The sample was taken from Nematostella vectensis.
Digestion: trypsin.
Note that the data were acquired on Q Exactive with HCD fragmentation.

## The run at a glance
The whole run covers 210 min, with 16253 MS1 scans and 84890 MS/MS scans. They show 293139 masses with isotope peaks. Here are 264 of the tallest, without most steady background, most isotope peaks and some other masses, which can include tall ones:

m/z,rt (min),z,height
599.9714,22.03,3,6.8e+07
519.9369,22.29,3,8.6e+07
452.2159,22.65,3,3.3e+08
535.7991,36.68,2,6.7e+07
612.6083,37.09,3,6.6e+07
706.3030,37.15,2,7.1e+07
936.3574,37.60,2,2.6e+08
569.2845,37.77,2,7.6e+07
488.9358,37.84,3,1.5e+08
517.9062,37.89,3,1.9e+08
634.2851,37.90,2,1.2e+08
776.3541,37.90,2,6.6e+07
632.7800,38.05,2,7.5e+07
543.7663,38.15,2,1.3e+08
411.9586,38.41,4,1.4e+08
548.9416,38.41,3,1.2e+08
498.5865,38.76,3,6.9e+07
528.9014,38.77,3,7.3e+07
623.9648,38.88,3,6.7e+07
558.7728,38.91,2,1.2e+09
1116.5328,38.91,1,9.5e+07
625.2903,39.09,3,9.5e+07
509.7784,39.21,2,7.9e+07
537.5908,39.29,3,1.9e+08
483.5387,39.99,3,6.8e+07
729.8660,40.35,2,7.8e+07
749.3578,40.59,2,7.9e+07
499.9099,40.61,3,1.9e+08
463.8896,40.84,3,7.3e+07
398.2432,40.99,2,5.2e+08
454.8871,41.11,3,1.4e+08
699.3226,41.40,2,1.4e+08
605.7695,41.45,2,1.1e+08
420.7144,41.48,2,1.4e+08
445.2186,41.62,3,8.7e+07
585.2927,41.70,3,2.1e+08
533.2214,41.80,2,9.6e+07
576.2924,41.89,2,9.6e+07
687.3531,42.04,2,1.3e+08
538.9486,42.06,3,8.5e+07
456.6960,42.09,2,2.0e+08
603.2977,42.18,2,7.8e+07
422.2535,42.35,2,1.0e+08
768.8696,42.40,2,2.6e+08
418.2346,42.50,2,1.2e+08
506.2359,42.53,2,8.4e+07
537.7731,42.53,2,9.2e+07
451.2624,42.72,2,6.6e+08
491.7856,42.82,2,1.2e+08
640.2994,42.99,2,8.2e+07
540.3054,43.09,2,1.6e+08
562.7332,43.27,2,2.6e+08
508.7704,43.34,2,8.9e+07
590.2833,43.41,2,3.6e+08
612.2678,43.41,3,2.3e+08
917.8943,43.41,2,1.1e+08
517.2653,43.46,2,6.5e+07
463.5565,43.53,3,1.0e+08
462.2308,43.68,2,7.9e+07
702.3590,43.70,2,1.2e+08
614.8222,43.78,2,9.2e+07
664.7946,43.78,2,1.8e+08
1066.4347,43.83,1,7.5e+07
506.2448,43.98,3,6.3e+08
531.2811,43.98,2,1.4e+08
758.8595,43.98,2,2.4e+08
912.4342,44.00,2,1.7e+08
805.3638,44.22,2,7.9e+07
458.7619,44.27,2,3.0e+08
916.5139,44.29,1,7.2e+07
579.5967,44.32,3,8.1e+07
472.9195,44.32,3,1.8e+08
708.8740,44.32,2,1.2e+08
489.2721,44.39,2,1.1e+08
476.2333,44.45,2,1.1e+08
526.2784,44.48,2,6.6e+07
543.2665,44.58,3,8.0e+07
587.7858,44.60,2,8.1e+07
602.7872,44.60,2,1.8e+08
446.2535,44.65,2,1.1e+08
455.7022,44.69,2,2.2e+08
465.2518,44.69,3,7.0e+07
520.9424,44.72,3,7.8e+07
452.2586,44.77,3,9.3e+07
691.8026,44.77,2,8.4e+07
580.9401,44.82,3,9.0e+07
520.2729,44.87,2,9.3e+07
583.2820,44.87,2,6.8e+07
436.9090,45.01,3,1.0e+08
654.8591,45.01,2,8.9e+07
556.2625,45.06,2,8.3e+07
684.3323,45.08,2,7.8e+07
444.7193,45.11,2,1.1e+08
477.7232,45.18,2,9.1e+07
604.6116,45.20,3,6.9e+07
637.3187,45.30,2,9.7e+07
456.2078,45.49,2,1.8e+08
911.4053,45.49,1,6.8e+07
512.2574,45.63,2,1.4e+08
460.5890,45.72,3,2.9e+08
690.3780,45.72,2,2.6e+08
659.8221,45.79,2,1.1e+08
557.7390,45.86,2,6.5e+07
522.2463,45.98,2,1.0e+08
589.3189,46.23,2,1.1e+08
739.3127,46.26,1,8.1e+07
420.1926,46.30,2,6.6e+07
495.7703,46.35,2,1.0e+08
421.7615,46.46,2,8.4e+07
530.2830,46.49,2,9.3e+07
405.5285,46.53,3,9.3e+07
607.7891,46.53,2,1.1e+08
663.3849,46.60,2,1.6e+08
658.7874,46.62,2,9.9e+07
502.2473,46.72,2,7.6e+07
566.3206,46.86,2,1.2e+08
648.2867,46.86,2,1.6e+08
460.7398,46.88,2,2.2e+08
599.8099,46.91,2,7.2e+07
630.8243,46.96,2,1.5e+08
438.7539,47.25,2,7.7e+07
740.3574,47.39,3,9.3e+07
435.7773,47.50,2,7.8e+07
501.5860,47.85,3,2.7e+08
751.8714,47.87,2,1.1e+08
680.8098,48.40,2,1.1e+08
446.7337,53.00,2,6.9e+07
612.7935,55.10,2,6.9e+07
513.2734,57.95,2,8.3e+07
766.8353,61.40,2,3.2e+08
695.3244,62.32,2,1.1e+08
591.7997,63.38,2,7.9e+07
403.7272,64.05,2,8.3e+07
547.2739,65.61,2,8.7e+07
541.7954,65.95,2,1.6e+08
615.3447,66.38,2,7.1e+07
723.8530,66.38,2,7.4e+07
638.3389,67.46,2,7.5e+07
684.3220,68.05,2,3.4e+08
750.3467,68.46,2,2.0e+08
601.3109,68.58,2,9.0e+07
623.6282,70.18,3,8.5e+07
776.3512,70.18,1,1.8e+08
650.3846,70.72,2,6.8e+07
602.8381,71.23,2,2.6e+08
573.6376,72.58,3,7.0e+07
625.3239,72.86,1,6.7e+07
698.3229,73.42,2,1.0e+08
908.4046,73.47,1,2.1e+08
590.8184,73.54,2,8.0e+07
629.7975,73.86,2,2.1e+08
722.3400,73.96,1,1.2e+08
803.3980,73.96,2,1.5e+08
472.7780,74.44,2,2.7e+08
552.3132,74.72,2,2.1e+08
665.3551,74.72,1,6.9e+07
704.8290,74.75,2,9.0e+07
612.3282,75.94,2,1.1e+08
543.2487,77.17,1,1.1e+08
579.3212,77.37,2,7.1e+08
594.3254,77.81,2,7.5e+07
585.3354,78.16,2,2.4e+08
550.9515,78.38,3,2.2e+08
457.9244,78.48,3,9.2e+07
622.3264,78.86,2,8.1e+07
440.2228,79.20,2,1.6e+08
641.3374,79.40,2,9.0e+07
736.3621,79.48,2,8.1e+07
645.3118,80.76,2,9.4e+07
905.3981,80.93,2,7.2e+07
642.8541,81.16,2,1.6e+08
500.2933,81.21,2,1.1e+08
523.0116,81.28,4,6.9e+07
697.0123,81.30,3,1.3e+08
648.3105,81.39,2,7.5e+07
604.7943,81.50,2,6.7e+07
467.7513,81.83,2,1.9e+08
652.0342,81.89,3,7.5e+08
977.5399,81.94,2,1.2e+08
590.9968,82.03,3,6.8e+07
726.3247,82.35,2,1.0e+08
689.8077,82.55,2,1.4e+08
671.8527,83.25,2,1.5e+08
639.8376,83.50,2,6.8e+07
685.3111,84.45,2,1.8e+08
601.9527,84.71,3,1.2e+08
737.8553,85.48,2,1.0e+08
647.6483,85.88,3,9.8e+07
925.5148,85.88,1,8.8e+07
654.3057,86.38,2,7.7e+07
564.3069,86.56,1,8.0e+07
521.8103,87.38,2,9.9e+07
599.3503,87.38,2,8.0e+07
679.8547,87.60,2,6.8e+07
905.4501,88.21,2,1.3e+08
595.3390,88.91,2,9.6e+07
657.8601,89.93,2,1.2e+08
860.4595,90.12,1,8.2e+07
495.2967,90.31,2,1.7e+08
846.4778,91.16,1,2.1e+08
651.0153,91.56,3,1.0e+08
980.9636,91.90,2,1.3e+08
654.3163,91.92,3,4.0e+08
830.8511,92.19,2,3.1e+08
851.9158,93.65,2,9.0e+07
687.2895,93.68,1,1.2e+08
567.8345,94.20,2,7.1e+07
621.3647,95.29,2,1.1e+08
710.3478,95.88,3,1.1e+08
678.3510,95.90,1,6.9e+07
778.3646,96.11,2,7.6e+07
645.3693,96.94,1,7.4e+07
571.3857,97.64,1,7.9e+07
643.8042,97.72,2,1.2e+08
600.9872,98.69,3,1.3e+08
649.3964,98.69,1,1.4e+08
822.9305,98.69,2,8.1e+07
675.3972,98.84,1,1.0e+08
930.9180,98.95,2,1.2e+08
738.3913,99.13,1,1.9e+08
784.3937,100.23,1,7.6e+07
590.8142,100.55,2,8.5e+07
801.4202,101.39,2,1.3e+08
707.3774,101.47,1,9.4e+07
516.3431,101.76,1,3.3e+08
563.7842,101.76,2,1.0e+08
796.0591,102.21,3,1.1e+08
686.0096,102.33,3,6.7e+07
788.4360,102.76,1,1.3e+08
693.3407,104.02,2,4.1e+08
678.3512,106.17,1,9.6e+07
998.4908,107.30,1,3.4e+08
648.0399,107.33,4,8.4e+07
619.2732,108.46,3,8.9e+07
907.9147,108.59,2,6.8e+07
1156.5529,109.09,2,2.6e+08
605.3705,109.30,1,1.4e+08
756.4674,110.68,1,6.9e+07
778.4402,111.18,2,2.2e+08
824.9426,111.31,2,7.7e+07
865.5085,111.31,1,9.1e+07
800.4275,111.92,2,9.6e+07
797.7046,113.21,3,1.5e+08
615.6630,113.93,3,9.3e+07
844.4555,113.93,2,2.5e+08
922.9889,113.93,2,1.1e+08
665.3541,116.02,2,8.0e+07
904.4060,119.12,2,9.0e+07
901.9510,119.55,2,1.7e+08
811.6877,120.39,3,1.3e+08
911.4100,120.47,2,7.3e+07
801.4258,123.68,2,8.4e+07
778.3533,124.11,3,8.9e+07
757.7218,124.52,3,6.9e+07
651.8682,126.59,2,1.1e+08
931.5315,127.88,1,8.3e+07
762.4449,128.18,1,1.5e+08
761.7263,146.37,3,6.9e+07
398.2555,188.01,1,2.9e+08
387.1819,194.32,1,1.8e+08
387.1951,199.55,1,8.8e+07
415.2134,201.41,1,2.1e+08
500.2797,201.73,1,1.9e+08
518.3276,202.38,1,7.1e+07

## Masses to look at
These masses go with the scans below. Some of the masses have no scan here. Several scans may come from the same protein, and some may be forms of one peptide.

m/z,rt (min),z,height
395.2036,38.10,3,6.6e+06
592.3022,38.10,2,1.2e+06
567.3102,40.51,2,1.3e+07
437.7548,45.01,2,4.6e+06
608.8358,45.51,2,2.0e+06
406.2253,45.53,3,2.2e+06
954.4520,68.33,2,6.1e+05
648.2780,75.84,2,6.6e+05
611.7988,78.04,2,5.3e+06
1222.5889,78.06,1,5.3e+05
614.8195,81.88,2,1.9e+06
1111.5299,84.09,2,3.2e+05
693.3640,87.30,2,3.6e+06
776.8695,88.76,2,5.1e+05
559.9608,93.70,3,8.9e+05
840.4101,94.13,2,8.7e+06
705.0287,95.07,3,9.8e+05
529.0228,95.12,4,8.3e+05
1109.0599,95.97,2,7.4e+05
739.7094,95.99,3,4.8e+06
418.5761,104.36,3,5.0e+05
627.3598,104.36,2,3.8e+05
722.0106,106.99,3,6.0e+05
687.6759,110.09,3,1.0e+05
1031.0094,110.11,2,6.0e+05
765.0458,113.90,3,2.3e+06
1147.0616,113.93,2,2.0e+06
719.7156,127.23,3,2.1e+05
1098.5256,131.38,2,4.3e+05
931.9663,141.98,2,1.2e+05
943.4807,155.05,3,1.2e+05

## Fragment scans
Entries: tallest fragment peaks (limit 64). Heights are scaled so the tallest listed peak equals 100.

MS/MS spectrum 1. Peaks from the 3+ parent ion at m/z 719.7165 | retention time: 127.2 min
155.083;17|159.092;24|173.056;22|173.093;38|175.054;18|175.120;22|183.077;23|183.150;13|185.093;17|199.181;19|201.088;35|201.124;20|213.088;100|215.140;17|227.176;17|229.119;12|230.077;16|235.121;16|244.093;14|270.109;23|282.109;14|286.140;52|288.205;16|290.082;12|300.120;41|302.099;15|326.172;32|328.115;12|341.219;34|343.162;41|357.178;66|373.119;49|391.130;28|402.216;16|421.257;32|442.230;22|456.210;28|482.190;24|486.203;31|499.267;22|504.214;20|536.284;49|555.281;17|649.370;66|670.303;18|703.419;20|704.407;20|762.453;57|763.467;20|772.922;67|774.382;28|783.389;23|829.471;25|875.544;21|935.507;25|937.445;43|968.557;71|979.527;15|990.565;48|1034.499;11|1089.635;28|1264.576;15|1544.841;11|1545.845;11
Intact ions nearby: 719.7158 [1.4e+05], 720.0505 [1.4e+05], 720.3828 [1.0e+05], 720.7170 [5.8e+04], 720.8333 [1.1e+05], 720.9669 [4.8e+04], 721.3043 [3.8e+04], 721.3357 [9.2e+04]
Putative peptide: EASPDLPDDKVDILIDFVR
Est. probability: 0.99
Identified fragments: {"175.12": "y1", "421.26": "y3", "536.28": "y4", "649.37": "y5", "762.45": "y6", "875.54": "y7", "990.57": "y8", "1089.64": "y9", "1544.84": "y13", "772.92": "y13++", "829.47": "y14++", "935.51": "y16++", "201.09": "b2", "183.08": "b2-H2O", "270.11": "b3-H2O", "482.19": "b5-H2O", "1264.58": "b12-H2O", "173.09": "a2", "282.11": "internal-SPD-H2O", "300.12": "internal-SPD", "326.17": "internal-PDL", "328.12": "internal-PDD", "456.21": "internal-PDDK", "555.28": "internal-PDDKV", "670.30": "internal-PDDKVD", "1545.85": "y13 iso1"}

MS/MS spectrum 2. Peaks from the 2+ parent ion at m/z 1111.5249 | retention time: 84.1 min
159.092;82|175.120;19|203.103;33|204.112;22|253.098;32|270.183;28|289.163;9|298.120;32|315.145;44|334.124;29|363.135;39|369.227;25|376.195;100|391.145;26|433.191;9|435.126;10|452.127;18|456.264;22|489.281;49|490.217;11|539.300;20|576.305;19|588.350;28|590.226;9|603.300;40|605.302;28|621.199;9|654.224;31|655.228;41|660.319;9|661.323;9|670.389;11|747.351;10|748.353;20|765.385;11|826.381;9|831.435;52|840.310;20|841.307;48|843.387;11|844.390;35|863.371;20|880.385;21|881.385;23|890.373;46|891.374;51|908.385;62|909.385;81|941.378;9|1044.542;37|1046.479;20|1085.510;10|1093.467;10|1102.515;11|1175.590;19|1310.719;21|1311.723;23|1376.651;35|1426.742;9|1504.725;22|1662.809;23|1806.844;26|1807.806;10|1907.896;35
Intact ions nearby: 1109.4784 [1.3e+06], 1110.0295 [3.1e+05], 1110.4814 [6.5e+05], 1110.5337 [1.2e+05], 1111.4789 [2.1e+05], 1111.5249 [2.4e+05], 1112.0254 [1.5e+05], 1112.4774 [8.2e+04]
Putative peptide: WQTGSGTQSNMNVNEVISNR
Est. probability: 0.99
Identified fragments: {"175.12": "y1", "289.16": "y2", "376.20": "y3", "489.28": "y4", "588.35": "y5", "831.44": "y7", "1044.54": "y9", "1175.59": "y10", "1376.65": "y12", "1504.73": "y13", "1662.81": "y15", "1806.84": "y17", "1907.90": "y18", "315.15": "b2", "298.12": "b2-NH3", "1102.52": "precursor-H2O++", "159.09": "immonium W"}

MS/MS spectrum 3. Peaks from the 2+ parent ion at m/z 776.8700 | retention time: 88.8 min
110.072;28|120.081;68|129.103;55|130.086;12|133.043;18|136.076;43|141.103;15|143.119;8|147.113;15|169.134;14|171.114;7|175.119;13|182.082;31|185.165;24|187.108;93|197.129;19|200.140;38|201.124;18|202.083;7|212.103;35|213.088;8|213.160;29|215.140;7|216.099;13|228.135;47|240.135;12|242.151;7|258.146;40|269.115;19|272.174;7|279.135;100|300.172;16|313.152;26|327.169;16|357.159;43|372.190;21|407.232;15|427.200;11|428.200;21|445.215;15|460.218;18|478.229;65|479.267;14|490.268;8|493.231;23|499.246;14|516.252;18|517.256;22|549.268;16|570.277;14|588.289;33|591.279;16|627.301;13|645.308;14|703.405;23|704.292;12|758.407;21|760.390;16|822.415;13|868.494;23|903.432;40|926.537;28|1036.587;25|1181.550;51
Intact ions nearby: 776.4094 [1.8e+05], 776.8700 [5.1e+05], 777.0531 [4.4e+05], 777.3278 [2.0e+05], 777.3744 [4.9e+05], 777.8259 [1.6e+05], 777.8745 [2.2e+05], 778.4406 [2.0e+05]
Putative peptide: SGINPFDSQEAKPY
Est. probability: 0.85
Identified fragments: {"182.08": "y1", "279.14": "y2", "407.23": "y3", "1181.55": "y10", "591.28": "y10++", "258.15": "b3", "372.19": "b4", "460.22": "y8-H2O++", "240.14": "b3-H2O", "704.29": "internal-PFDSQE", "120.08": "immonium F", "136.08": "immonium Y"}

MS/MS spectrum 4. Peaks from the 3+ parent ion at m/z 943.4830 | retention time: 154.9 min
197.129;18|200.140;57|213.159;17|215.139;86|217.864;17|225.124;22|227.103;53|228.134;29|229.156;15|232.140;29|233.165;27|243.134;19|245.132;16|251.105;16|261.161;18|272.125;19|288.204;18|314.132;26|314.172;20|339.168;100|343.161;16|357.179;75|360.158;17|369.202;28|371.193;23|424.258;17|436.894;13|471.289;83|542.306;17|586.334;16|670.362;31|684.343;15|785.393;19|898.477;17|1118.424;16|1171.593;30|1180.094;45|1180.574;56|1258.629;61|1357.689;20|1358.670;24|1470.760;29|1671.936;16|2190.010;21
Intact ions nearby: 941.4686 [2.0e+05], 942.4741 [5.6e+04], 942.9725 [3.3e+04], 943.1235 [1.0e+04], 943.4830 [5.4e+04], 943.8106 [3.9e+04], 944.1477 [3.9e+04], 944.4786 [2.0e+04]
Putative peptide: ELNIDSEEVESLLVSC(cam)ILDSTIHGR
Est. probability: 0.99
Identified fragments: {"232.14": "y2", "369.20": "y3", "670.36": "y6", "785.39": "y7", "898.48": "y8", "1171.59": "y10", "1258.63": "y11", "1357.69": "y12", "1470.76": "y13", "1180.09": "y21++", "243.13": "b2", "357.18": "b3", "225.12": "b2-H2O", "339.17": "b3-H2O", "215.14": "a2", "200.14": "internal-LN-CO", "213.16": "internal-LV", "228.13": "internal-LN", "343.16": "internal-NID"}

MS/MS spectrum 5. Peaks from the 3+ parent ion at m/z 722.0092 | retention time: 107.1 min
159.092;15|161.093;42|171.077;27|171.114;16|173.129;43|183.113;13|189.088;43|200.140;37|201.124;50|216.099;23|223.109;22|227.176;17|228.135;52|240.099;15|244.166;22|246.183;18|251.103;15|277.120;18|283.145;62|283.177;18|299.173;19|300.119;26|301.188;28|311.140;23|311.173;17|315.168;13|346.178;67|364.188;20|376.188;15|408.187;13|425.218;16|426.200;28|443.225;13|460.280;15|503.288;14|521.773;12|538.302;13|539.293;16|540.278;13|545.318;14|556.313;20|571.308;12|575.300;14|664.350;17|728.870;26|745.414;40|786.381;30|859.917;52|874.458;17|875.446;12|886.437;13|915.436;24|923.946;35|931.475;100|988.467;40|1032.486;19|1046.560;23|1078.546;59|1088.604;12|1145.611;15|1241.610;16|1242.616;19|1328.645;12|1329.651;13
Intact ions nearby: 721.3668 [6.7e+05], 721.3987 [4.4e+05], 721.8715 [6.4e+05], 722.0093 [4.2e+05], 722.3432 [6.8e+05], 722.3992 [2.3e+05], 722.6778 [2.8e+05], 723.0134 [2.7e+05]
Putative peptide: TSEQFDEWVRPEDMLGPK
Est. probability: 0.99
Identified fragments: {"244.17": "y2", "301.19": "y3", "545.32": "y5", "886.44": "y8", "521.77": "y9++", "571.31": "y10++", "664.35": "y11++", "728.87": "y12++", "786.38": "y13++", "859.92": "y14++", "923.95": "y15++", "988.47": "y16++", "189.09": "b2", "283.18": "y3-H2O", "915.44": "y15-NH3++", "171.08": "b2-H2O", "300.12": "b3-H2O", "161.09": "a2", "159.09": "immonium W"}

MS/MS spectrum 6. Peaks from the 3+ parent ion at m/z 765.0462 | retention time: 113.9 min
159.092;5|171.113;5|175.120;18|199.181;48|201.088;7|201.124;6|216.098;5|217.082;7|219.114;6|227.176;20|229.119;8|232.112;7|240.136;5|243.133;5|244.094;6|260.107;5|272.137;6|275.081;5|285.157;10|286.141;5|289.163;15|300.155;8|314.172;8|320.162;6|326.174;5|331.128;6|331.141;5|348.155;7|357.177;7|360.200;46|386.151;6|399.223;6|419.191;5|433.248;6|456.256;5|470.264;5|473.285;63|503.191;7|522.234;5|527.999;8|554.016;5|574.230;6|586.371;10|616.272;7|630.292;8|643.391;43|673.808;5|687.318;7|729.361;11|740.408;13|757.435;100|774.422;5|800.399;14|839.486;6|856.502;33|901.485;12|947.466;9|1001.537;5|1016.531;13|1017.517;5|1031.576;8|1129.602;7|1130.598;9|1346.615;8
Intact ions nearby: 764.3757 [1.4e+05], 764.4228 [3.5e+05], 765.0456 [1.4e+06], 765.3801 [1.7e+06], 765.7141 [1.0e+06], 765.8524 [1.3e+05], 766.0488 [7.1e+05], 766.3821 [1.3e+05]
Putative peptide: LIGDAC(cam)VAFTDNC(cam)VNGIIANR
Est. probability: 0.99
Identified fragments: {"175.12": "y1", "289.16": "y2", "360.20": "y3", "473.29": "y4", "586.37": "y5", "643.39": "y6", "757.44": "y7", "856.50": "y8", "1016.53": "y9", "227.18": "b2", "399.22": "b4", "470.26": "b5", "630.29": "b6", "729.36": "b7", "800.40": "b8", "947.47": "b9", "272.14": "y2-NH3", "456.26": "y4-NH3", "740.41": "y7-NH3", "199.18": "a2", "171.11": "internal-IG", "217.08": "internal-TD", "219.11": "internal-AF", "232.11": "internal-C(cam)V-CO", "244.09": "internal-GDA", "260.11": "internal-C(cam)V", "275.08": "internal-NC(cam)", "285.16": "internal-NGI", "286.14": "internal-IGD", "320.16": "internal-AFT", "331.13": "internal-TDN", "357.18": "internal-IGDA"}

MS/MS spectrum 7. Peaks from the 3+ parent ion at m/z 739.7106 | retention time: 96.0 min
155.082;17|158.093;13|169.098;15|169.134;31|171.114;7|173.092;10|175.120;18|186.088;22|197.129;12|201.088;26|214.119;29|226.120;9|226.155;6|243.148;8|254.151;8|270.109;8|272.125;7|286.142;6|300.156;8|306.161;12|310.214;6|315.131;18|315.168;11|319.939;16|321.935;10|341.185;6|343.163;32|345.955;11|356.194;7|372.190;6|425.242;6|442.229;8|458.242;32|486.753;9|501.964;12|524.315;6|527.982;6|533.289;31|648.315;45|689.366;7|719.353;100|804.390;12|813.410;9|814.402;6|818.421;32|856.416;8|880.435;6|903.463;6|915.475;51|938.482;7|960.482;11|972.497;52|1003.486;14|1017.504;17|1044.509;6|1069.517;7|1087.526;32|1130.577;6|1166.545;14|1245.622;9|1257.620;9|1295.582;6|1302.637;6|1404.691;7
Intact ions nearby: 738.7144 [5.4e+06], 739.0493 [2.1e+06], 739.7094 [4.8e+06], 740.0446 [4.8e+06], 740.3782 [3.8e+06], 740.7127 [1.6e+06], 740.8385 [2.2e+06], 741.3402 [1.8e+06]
Putative peptide: AAAEVNKEFGLDGPVADNIMR
Est. probability: 0.99
Identified fragments: {"175.12": "y1", "306.16": "y2", "533.29": "y4", "648.32": "y5", "719.35": "y6", "818.42": "y7", "915.48": "y8", "458.24": "y8++", "972.50": "y9", "486.75": "y9++", "1087.53": "y10", "1257.62": "y12", "1404.69": "y13", "214.12": "b3", "343.16": "b4", "442.23": "b5", "813.41": "b8", "960.48": "b9", "1017.50": "b10", "1245.62": "b12", "1302.64": "b13", "158.09": "y1-NH3", "1069.52": "y10-H2O", "315.17": "a4", "155.08": "internal-GP", "169.13": "internal-PV-CO", "171.11": "internal-GL", "173.09": "internal-AE-CO", "197.13": "internal-PV", "201.09": "internal-AE", "243.15": "internal-NK", "254.15": "internal-GPV", "270.11": "internal-DGP", "272.13": "internal-AAE", "286.14": "internal-GLD", "300.16": "internal-AEV", "372.19": "internal-NKE"}

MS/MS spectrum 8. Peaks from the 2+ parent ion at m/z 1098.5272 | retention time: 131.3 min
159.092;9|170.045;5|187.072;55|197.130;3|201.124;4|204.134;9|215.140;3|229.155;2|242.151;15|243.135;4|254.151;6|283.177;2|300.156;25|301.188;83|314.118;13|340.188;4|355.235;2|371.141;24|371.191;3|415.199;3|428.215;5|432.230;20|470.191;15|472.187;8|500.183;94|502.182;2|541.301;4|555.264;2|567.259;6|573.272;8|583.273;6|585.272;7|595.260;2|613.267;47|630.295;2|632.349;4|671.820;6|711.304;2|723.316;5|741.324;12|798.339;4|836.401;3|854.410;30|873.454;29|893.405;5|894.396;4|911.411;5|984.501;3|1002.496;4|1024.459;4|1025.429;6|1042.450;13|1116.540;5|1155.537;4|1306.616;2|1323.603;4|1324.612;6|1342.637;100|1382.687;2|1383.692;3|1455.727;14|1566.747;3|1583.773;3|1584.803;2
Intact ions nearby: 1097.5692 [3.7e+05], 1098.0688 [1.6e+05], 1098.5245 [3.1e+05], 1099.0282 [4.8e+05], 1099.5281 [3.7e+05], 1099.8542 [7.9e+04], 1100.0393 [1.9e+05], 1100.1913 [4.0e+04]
Putative peptide: C(pyrocam)GLGELQLPENEPGSSIMPGK
Est. probability: 0.70
Identified fragments: {"204.13": "y2", "301.19": "y3", "432.23": "y4", "632.35": "y6", "873.45": "y9", "1002.50": "y10", "1116.54": "y11", "1342.64": "y13", "671.82": "y13++", "1455.73": "y14", "1583.77": "y15", "314.12": "b3", "371.14": "b4", "500.18": "b5", "613.27": "b6", "741.32": "b7", "854.41": "b8", "1323.60": "b12", "283.18": "y3-H2O", "415.20": "y4-NH3", "1566.75": "y15-NH3", "595.26": "b6-H2O", "723.32": "b7-H2O", "836.40": "b8-H2O", "472.19": "a5", "585.27": "a6", "187.07": "internal-GE", "201.12": "internal-SI", "215.14": "internal-EL-CO", "242.15": "internal-LQ", "243.14": "internal-EL", "300.16": "internal-LGE", "340.19": "internal-LPE", "355.24": "internal-LQL", "428.22": "internal-GELQ", "470.19": "internal-PENE", "573.27": "internal-PGSSIM", "1324.61": "b12 iso1"}

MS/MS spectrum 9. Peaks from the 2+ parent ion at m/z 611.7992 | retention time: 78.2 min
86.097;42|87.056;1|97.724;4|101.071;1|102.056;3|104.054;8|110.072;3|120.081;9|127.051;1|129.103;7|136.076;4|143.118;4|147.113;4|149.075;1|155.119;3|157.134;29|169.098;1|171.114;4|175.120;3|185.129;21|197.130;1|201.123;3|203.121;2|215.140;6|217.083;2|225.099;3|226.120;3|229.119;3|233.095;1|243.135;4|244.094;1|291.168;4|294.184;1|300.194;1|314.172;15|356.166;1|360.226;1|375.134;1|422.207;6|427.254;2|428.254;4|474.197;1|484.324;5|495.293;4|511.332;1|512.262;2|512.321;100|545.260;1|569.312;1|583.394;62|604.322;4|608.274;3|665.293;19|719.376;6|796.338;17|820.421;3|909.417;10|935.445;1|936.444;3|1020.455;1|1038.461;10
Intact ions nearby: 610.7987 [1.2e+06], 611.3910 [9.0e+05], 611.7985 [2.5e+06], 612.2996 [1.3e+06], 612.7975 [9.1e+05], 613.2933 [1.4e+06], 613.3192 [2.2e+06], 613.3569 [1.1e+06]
Putative peptide: AIELMGGEMGSK
Est. probability: 0.99
Identified fragments: {"147.11": "y1", "291.17": "y3", "422.21": "y4", "608.27": "y6", "665.29": "y7", "796.34": "y8", "909.42": "y9", "1038.46": "y10", "185.13": "b2", "314.17": "b3", "427.25": "b4", "129.10": "y1-H2O", "1020.46": "y10-H2O", "157.13": "a2", "215.14": "internal-IE-CO", "243.14": "internal-IE", "244.09": "internal-GGE", "375.13": "internal-MGGE", "86.10": "immonium L/I", "102.06": "immonium E", "104.05": "immonium M"}

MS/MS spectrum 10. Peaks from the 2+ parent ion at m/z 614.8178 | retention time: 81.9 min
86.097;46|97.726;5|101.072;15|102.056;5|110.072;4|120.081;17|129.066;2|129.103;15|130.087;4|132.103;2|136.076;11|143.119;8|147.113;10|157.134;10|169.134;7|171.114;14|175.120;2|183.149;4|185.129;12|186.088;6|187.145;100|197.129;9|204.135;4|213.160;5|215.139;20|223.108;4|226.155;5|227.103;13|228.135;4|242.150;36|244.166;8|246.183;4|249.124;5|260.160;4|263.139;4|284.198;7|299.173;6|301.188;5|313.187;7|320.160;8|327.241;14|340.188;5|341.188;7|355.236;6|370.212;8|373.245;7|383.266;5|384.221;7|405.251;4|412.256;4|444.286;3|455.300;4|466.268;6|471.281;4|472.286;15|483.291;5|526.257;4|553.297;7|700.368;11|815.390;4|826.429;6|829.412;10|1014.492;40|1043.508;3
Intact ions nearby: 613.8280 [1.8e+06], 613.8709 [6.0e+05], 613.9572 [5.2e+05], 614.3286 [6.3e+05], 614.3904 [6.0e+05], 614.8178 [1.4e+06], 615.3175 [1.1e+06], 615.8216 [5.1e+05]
Putative peptide: TLGQEFSGYVK
Est. probability: 0.99
Identified fragments: {"147.11": "y1", "246.18": "y2", "466.27": "y4", "553.30": "y5", "700.37": "y6", "829.41": "y7", "1014.49": "y9", "215.14": "b2", "129.10": "y1-H2O", "130.09": "y1-NH3", "197.13": "b2-H2O", "187.15": "a2", "244.17": "a3", "143.12": "internal-LG-CO", "171.11": "internal-LG", "186.09": "internal-GQ", "263.14": "internal-YV", "299.17": "internal-LGQ", "320.16": "internal-GYV", "86.10": "immonium L/I", "101.07": "immonium Q", "102.06": "immonium E", "120.08": "immonium F", "136.08": "immonium Y"}

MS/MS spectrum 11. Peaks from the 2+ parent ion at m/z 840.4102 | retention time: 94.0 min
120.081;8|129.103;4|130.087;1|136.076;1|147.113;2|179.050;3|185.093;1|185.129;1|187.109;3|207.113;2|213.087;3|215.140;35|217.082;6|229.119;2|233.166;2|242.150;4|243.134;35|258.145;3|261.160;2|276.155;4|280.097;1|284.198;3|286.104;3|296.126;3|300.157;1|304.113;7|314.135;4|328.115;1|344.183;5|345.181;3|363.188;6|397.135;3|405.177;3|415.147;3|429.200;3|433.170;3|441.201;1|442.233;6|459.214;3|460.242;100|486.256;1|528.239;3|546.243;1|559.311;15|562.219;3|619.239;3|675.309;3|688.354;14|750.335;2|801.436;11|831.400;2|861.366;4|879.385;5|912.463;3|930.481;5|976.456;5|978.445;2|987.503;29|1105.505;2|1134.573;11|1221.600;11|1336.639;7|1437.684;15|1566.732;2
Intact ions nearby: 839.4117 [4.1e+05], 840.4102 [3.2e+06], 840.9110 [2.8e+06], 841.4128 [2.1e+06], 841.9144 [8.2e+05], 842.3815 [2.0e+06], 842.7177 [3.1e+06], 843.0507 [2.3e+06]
Putative peptide: IETDSFGEIEVPSEK
Est. probability: 0.99
Identified fragments: {"147.11": "y1", "276.16": "y2", "363.19": "y3", "460.24": "y4", "559.31": "y5", "688.35": "y6", "801.44": "y7", "930.48": "y8", "987.50": "y9", "1134.57": "y10", "1221.60": "y11", "1336.64": "y12", "1437.68": "y13", "1566.73": "y14", "243.13": "b2", "344.18": "b3", "459.21": "b4", "546.24": "b5", "750.34": "b7", "879.39": "b8", "129.10": "y1-H2O", "130.09": "y1-NH3", "258.15": "y2-H2O", "345.18": "y3-H2O", "442.23": "y4-H2O", "912.46": "y8-H2O", "441.20": "b4-H2O", "528.24": "b5-H2O", "675.31": "b6-H2O", "861.37": "b8-H2O", "215.14": "a2", "831.40": "precursor-H2O++", "185.09": "internal-PS", "217.08": "internal-TD", "229.12": "internal-EV", "286.10": "internal-TDS-H2O", "296.13": "internal-PSE-H2O", "300.16": "internal-GEI", "304.11": "internal-TDS", "314.14": "internal-PSE", "429.20": "internal-GEIE", "120.08": "immonium F"}

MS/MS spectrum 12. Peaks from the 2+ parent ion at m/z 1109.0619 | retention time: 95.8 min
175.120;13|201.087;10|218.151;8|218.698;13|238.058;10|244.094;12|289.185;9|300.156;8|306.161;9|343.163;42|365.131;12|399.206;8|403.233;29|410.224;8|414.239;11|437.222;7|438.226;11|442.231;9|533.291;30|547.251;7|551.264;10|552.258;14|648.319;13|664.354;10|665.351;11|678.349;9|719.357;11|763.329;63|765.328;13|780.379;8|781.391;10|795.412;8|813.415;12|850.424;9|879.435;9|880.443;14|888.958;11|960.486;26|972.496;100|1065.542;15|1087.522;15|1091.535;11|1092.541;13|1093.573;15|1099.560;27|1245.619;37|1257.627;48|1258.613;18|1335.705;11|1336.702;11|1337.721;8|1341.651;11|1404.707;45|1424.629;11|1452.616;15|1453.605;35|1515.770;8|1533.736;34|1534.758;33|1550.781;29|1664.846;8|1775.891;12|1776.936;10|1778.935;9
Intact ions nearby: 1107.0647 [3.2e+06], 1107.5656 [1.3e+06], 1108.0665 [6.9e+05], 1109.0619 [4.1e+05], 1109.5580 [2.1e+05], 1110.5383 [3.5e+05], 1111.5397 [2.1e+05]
The same neutral mass as scan 7, at another charge and at about the same time. Shared peaks include that scan's y2, y4, y5, y6, y9, y10, y12 and y13.
Putative peptide: AAAEVNKEFGLDGPVADNIMR
Est. probability: 0.99
Identified fragments: {"175.12": "y1", "306.16": "y2", "533.29": "y4", "648.32": "y5", "719.36": "y6", "972.50": "y9", "1087.52": "y10", "1257.63": "y12", "1404.71": "y13", "1533.74": "y14", "1775.89": "y16", "343.16": "b4", "442.23": "b5", "813.42": "b8", "960.49": "b9", "1245.62": "b12", "879.44": "y16-H2O++", "795.41": "b8-H2O", "414.24": "a5", "201.09": "internal-AE", "300.16": "internal-AEV"}

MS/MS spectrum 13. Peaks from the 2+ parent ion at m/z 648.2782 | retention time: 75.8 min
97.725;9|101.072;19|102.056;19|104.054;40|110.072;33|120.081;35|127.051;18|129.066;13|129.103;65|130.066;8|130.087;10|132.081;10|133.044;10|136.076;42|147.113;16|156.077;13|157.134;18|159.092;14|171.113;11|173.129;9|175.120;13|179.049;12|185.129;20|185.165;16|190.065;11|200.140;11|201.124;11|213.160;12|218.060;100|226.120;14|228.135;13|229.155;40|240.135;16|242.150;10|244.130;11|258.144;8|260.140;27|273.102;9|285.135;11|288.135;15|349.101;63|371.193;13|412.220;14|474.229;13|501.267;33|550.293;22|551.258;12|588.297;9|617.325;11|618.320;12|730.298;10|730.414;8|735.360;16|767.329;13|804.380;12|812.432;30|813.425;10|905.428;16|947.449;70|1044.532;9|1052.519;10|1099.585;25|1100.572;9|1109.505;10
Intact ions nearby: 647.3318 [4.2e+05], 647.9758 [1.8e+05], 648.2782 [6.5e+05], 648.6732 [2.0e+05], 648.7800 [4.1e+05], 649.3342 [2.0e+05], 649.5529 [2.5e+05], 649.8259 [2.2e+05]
Putative peptide: C(cam)GMPDFSPADKA
Est. probability: 0.85
Identified fragments: {"501.27": "y5", "588.30": "y6", "947.45": "y9", "474.23": "y9++", "218.06": "b2", "349.10": "b3", "200.14": "y2-H2O", "201.12": "y2-NH3", "133.04": "a1", "190.07": "a2", "412.22": "internal-PADK", "104.05": "immonium M", "120.08": "immonium F"}

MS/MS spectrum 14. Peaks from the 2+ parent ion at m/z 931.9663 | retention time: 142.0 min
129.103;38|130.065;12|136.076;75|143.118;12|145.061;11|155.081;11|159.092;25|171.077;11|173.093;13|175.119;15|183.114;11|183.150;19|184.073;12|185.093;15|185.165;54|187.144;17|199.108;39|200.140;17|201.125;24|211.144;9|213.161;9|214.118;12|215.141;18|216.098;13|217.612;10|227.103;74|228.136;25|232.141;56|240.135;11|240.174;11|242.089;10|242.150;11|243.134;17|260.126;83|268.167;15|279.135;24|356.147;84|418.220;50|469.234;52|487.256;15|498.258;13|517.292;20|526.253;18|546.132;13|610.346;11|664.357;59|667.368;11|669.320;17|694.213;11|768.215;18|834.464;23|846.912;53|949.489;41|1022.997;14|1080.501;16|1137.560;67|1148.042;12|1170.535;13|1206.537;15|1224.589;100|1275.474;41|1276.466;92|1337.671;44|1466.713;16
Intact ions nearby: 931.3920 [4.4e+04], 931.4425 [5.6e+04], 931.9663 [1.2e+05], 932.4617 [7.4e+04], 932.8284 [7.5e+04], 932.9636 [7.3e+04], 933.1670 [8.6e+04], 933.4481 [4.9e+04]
Putative peptide: GLPEELSGMDGIFVWGR
Est. probability: 0.99
Identified fragments: {"175.12": "y1", "232.14": "y2", "418.22": "y3", "517.29": "y4", "664.36": "y5", "834.46": "y7", "949.49": "y8", "1137.56": "y10", "1224.59": "y11", "1337.67": "y12", "1466.71": "y13", "846.91": "y15++", "268.17": "b3", "526.25": "b5", "143.12": "a2", "240.17": "a3", "498.26": "a5", "356.15": "internal-PEE", "469.23": "internal-LPEE", "159.09": "immonium W"}

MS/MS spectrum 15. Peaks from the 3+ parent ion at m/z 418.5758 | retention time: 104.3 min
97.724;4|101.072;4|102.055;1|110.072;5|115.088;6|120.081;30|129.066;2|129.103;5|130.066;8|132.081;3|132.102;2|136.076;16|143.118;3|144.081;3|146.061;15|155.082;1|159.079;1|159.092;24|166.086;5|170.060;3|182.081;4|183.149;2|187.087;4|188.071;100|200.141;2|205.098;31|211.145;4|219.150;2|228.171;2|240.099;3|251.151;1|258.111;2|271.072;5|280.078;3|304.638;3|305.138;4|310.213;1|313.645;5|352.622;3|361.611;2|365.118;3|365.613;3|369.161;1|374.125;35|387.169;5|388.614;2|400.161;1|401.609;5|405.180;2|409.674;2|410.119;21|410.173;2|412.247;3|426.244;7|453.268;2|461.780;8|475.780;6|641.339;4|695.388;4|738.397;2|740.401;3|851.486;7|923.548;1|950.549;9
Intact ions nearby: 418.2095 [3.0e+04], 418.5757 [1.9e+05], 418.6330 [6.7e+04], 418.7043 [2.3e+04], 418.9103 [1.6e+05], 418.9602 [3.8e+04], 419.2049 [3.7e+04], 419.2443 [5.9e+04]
Putative peptide: LKDHFPLVVW
Est. probability: 0.99
Identified fragments: {"205.10": "y1", "641.34": "b5", "738.40": "b6", "851.49": "b7", "426.24": "b7++", "950.55": "b8", "475.78": "b8++", "187.09": "y1-H2O", "310.21": "internal-PLV", "400.16": "internal-DHF", "110.07": "immonium H", "120.08": "immonium F", "159.09": "immonium W"}

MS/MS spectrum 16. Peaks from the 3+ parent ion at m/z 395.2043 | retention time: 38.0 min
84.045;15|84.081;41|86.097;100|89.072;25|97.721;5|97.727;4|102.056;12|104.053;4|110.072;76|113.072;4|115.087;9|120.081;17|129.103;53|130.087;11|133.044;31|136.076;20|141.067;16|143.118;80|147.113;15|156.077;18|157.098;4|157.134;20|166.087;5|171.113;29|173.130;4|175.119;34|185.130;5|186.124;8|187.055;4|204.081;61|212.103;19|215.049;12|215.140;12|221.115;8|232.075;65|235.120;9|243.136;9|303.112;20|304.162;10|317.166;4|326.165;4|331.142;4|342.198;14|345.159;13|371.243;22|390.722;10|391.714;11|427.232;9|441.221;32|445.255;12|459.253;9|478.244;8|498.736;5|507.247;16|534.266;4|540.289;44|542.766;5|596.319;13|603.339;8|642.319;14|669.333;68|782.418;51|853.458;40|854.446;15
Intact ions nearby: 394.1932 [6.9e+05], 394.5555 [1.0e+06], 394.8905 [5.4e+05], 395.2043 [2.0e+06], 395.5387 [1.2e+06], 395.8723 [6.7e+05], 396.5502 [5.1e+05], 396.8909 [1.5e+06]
Putative peptide: VAC(cam)AIEVHER
Est. probability: 0.99
Identified fragments: {"175.12": "y1", "304.16": "y2", "441.22": "y3", "221.12": "y3++", "540.29": "y4", "669.33": "y5", "782.42": "y6", "391.71": "y6++", "853.46": "y7", "427.23": "y7++", "507.25": "y8++", "542.77": "y9++", "171.11": "b2", "331.14": "b3", "326.17": "y5-H2O++", "498.74": "y8-NH3++", "143.12": "a2", "157.13": "internal-AI-CO", "185.13": "internal-AI", "204.08": "internal-AC(cam)-CO", "215.14": "internal-IE-CO", "232.08": "internal-AC(cam)", "243.14": "internal-IE", "303.11": "internal-AC(cam)A", "345.16": "internal-C(cam)AI", "84.05": "immonium E-H2O", "86.10": "immonium L/I", "102.06": "immonium E", "110.07": "immonium H", "133.04": "immonium C(cam)"}

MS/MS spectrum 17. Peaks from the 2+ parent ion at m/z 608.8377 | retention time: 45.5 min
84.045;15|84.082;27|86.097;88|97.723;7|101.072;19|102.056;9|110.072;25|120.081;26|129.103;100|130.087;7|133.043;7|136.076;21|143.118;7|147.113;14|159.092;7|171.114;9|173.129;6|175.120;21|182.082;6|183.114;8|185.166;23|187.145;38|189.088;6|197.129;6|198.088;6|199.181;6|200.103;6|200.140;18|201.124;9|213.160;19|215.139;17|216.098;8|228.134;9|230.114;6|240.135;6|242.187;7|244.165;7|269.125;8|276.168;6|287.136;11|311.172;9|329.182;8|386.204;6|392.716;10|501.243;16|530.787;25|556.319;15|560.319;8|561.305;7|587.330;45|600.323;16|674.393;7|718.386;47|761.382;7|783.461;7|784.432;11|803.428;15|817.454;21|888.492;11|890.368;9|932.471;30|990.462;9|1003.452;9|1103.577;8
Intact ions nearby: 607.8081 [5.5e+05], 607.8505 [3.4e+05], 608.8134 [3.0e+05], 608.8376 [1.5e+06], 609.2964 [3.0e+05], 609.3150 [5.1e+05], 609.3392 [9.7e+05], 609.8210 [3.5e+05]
Putative peptide: IGGTAVGTGLNTR
Est. probability: 0.99
Identified fragments: {"175.12": "y1", "276.17": "y2", "560.32": "y5", "718.39": "y7", "817.45": "y8", "888.49": "y9", "1103.58": "y12", "171.11": "b2", "228.13": "b3", "329.18": "b4", "556.32": "b7", "311.17": "b4-H2O", "143.12": "a2", "200.14": "a3", "600.32": "precursor-NH3++", "198.09": "internal-GGT-H2O", "216.10": "internal-GGT", "230.11": "internal-GTA", "287.14": "internal-GGTA", "386.20": "internal-TGLN", "86.10": "immonium L/I"}

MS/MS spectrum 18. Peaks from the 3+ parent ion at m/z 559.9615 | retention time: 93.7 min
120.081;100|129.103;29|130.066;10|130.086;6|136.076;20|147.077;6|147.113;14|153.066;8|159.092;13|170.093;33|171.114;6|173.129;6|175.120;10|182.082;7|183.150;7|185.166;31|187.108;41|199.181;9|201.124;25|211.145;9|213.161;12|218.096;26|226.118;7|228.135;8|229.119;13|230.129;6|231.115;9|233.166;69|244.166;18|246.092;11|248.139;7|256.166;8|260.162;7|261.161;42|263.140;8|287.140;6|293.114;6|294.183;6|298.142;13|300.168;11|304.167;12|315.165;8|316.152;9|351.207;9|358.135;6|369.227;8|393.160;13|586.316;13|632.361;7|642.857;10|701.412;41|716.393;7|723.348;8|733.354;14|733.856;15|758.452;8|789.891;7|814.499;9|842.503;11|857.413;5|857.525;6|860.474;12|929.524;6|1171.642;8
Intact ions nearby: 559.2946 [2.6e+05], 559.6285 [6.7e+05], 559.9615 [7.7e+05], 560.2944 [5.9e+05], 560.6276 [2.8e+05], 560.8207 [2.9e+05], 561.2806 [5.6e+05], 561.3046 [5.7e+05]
Putative peptide: VLDLEQEKGEWGFK
Est. probability: 0.90
Identified fragments: {"147.11": "y1", "294.18": "y2", "351.21": "y3", "723.35": "y6", "733.35": "y12++", "789.89": "y13++", "213.16": "b2", "129.10": "y1-H2O", "130.09": "y1-NH3", "185.17": "a2", "315.17": "internal-EKG", "120.08": "immonium F", "159.09": "immonium W", "733.86": "y12++ iso1"}

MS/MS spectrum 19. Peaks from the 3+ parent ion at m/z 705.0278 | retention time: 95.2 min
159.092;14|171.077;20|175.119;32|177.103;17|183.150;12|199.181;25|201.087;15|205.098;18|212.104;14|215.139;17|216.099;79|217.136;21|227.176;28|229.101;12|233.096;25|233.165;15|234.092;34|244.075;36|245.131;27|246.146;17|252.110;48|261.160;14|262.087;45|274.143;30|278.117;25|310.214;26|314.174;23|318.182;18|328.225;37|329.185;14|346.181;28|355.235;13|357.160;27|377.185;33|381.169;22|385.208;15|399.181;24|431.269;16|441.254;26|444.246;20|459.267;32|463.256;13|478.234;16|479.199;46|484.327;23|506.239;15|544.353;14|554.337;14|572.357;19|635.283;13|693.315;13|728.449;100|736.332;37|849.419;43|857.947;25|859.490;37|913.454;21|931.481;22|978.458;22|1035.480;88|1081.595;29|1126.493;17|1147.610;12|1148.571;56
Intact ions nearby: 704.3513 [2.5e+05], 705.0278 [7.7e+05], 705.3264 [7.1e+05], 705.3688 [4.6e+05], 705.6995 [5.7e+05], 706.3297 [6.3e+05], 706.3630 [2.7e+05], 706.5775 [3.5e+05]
Putative peptide: HNFPIGDESEKMPFPVIR
Est. probability: 0.90
Identified fragments: {"175.12": "y1", "484.33": "y4", "728.45": "y6", "859.49": "y7", "857.95": "y15++", "931.48": "y16++", "252.11": "b2", "399.18": "b3", "1126.49": "b10", "693.32": "b12++", "381.17": "b3-H2O", "310.21": "internal-PVI", "441.25": "internal-PFPV", "554.34": "internal-PFPVI"}
Likely also present: C(cam)TLGEITEAMER (2+, m/z 705.33): b2 262.09, y4 506.24, y5 635.28, y6 736.33, y7 849.42, y8 978.46, y9 1035.48, y10 1148.57

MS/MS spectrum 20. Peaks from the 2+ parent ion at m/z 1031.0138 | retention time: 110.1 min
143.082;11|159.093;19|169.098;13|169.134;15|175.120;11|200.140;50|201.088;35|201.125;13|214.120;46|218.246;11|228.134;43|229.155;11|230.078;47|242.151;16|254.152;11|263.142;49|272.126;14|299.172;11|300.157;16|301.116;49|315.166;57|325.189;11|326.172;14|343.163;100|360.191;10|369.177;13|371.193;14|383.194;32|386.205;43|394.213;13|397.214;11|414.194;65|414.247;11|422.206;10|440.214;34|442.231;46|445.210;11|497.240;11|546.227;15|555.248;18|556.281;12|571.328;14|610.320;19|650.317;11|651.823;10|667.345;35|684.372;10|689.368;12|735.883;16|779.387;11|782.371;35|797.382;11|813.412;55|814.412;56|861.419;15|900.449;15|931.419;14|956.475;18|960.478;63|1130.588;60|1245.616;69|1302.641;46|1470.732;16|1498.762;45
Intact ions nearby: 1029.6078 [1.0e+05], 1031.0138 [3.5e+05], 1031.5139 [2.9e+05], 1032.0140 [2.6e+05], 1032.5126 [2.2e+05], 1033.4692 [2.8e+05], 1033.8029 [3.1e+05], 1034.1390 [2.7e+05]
Relative to scan 12, the neutral mass is about 156.10 Da lighter. Recurring here: that scan's b4, b5, b8, b9 and b12. Shifted by that mass: scan 12's y10 to 931.42 (y9 here).
Putative peptide: AAAEVNKEFGLDGPVADNIM
Est. probability: 0.99
Identified fragments: {"263.14": "y2", "931.42": "y9", "143.08": "b2", "214.12": "b3", "343.16": "b4", "442.23": "b5", "556.28": "b6", "684.37": "b7", "813.41": "b8", "960.48": "b9", "1130.59": "b11", "1245.62": "b12", "1302.64": "b13", "651.82": "b13++", "1498.76": "b15", "956.48": "b19++", "546.23": "y5-NH3", "667.35": "b7-NH3", "315.17": "a4", "200.14": "internal-NI-CO", "201.09": "internal-AE", "228.13": "internal-NI", "230.08": "internal-DN", "254.15": "internal-GPV", "272.13": "internal-AAE", "300.16": "internal-AEV", "301.12": "internal-ADN", "325.19": "internal-GPVA", "369.18": "internal-DGPV", "371.19": "internal-AAEV", "383.19": "internal-LDGP", "497.24": "internal-PVADN", "610.32": "internal-PVADNI", "814.41": "b8 iso1"}

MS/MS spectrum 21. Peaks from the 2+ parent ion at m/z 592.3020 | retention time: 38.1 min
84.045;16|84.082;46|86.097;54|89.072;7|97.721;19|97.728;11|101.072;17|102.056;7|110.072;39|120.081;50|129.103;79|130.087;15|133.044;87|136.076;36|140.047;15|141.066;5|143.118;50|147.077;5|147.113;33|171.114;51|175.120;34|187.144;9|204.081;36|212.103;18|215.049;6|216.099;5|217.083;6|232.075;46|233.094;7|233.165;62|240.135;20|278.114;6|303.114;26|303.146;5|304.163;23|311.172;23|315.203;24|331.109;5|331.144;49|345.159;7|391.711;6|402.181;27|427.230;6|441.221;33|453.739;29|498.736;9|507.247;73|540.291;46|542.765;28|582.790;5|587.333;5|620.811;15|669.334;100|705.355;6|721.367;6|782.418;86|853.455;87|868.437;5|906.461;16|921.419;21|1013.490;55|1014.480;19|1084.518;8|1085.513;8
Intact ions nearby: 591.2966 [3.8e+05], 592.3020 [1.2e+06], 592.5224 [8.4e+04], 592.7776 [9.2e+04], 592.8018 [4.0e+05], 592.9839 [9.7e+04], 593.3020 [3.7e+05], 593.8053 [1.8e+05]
Same neutral mass as scan 16, in a different charge state and at about the same time. Recurring here: scan 16's y4, y5, y6, y6++, y7, y7++, y8++ and y9++.
Putative peptide: VAC(cam)AIEVHER
Est. probability: 0.99
Identified fragments: {"175.12": "y1", "304.16": "y2", "441.22": "y3", "540.29": "y4", "669.33": "y5", "782.42": "y6", "391.71": "y6++", "853.46": "y7", "427.23": "y7++", "1013.49": "y8", "507.25": "y8++", "1084.52": "y9", "542.77": "y9++", "171.11": "b2", "331.14": "b3", "402.18": "b4", "498.74": "y8-NH3++", "143.12": "a2", "303.15": "a3", "204.08": "internal-AC(cam)-CO", "232.08": "internal-AC(cam)", "303.11": "internal-AC(cam)A", "345.16": "internal-C(cam)AI", "84.05": "immonium E-H2O", "86.10": "immonium L/I", "102.06": "immonium E", "110.07": "immonium H", "133.04": "immonium C(cam)", "1085.51": "y9 iso1"}

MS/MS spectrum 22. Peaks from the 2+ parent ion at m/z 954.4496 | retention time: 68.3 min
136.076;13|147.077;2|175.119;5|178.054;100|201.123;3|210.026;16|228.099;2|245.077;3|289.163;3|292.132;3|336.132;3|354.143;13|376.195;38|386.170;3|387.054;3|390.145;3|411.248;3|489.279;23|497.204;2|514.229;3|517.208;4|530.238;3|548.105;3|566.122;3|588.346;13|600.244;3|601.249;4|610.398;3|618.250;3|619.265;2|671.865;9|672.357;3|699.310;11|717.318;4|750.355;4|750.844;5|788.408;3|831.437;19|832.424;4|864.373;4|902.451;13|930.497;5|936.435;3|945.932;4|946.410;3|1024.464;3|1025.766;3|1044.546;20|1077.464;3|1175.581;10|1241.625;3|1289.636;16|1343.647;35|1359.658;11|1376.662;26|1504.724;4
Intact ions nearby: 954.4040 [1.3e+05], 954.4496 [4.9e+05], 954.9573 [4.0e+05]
Against scan 2, the neutral mass is about 314.15 Da lighter. The peaks in common include that scan's y3, y4, y5, y7, y9, y10, y12 and y13.
Putative peptide: TGSGTQSNMNVNEVISNR
Est. probability: 0.99
Identified fragments: {"175.12": "y1", "289.16": "y2", "376.20": "y3", "489.28": "y4", "588.35": "y5", "831.44": "y7", "930.50": "y8", "1044.55": "y9", "1175.58": "y10", "1289.64": "y11", "1376.66": "y12", "1504.72": "y13", "619.27": "b7", "1077.46": "b11", "228.10": "b3-H2O", "386.17": "b5-H2O", "514.23": "b6-H2O", "601.25": "b7-H2O", "945.93": "precursor-NH3++", "201.12": "internal-IS"}

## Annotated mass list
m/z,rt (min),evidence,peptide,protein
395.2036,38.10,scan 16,VAC(cam)AIEVHER,fumarate hydratase (A7SYK1)
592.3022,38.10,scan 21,VAC(cam)AIEVHER,fumarate hydratase (A7SYK1)
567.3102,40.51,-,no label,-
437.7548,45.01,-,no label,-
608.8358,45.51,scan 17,IGGTAVGTGLNTR,fumarate hydratase (A7SYK1)
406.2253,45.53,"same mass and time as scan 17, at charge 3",IGGTAVGTGLNTR,fumarate hydratase (A7SYK1)
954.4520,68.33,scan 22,TGSGTQSNMNVNEVISNR,fumarate hydratase (A7SYK1)
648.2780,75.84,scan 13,C(cam)GMPDFSPADKA,Peptidase metallopeptidase domain-containing protein (A7RJ22)
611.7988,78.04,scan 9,AIELMGGEMGSK,fumarate hydratase (A7SYK1)
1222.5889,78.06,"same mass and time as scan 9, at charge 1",AIELMGGEMGSK,fumarate hydratase (A7SYK1)
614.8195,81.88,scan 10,TLGQEFSGYVK,fumarate hydratase (A7SYK1)
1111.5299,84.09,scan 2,WQTGSGTQSNMNVNEVISNR,fumarate hydratase (A7SYK1)
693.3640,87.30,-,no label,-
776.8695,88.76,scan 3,SGINPFDSQEAKPY,COP9 signalosome complex subunit 2 (A7RLS7)
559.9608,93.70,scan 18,VLDLEQEKGEWGFK,COP9 signalosome complex subunit 2 (A7RLS7)
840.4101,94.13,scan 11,IETDSFGEIEVPSEK,fumarate hydratase (A7SYK1)
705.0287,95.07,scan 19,HNFPIGDESEKMPFPVIR,fumarate hydratase (A7SYK1)
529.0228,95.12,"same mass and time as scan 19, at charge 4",HNFPIGDESEKMPFPVIR,fumarate hydratase (A7SYK1)
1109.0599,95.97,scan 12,AAAEVNKEFGLDGPVADNIMR,fumarate hydratase (A7SYK1)
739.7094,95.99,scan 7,AAAEVNKEFGLDGPVADNIMR,fumarate hydratase (A7SYK1)
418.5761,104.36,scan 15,LKDHFPLVVW,fumarate hydratase (A7SYK1)
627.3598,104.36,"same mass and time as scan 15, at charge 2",LKDHFPLVVW,fumarate hydratase (A7SYK1)
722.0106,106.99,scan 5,TSEQFDEWVRPEDMLGPK,fumarate hydratase (A7SYK1)
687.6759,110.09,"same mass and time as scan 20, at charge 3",AAAEVNKEFGLDGPVADNIM,fumarate hydratase (A7SYK1)
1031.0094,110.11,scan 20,AAAEVNKEFGLDGPVADNIM,fumarate hydratase (A7SYK1)
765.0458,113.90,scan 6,LIGDAC(cam)VAFTDNC(cam)VNGIIANR,fumarate hydratase (A7SYK1)
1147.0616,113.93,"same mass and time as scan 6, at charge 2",LIGDAC(cam)VAFTDNC(cam)VNGIIANR,fumarate hydratase (A7SYK1)
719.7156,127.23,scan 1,EASPDLPDDKVDILIDFVR,Peptidase metallopeptidase domain-containing protein (A7RJ22)
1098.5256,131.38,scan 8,C(pyrocam)GLGELQLPENEPGSSIMPGK (uncertain),"fumarate hydratase (A7SYK1), if the peptide is right"
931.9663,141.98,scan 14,GLPEELSGMDGIFVWGR,Peptidase metallopeptidase domain-containing protein (A7RJ22)
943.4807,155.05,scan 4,ELNIDSEEVESLLVSC(cam)ILDSTIHGR,COP9 signalosome complex subunit 2 (A7RLS7)

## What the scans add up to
- Scans 1, 13 and 14: 3 peptides of Peptidase metallopeptidase domain-containing protein (NEMVEDRAFT_v1g83189, A7RJ22). These scans cover residues 56-67, 122-140 and 352-368 of its 456 residues.
- Scans 2, 5, 6, 7, 9, 10, 11, 12, 15, 16, 17, 19, 20, 21 and 22: 13 peptides of fumarate hydratase (NEMVEDRAFT_v1g237597, A7SYK1). These scans cover residues 40-54, 65-82, 90-110, 120-160, 185-194, 231-241, 262-274, 410-430 and 481-498 of its 498 residues. Scan 8 may belong here too.
- Scans 3, 4 and 18: 3 peptides of COP9 signalosome complex subunit 2 (NEMVEDRAFT_v1g160233, A7RLS7). These scans cover residues 57-70, 277-290 and 365-389 of its 431 residues.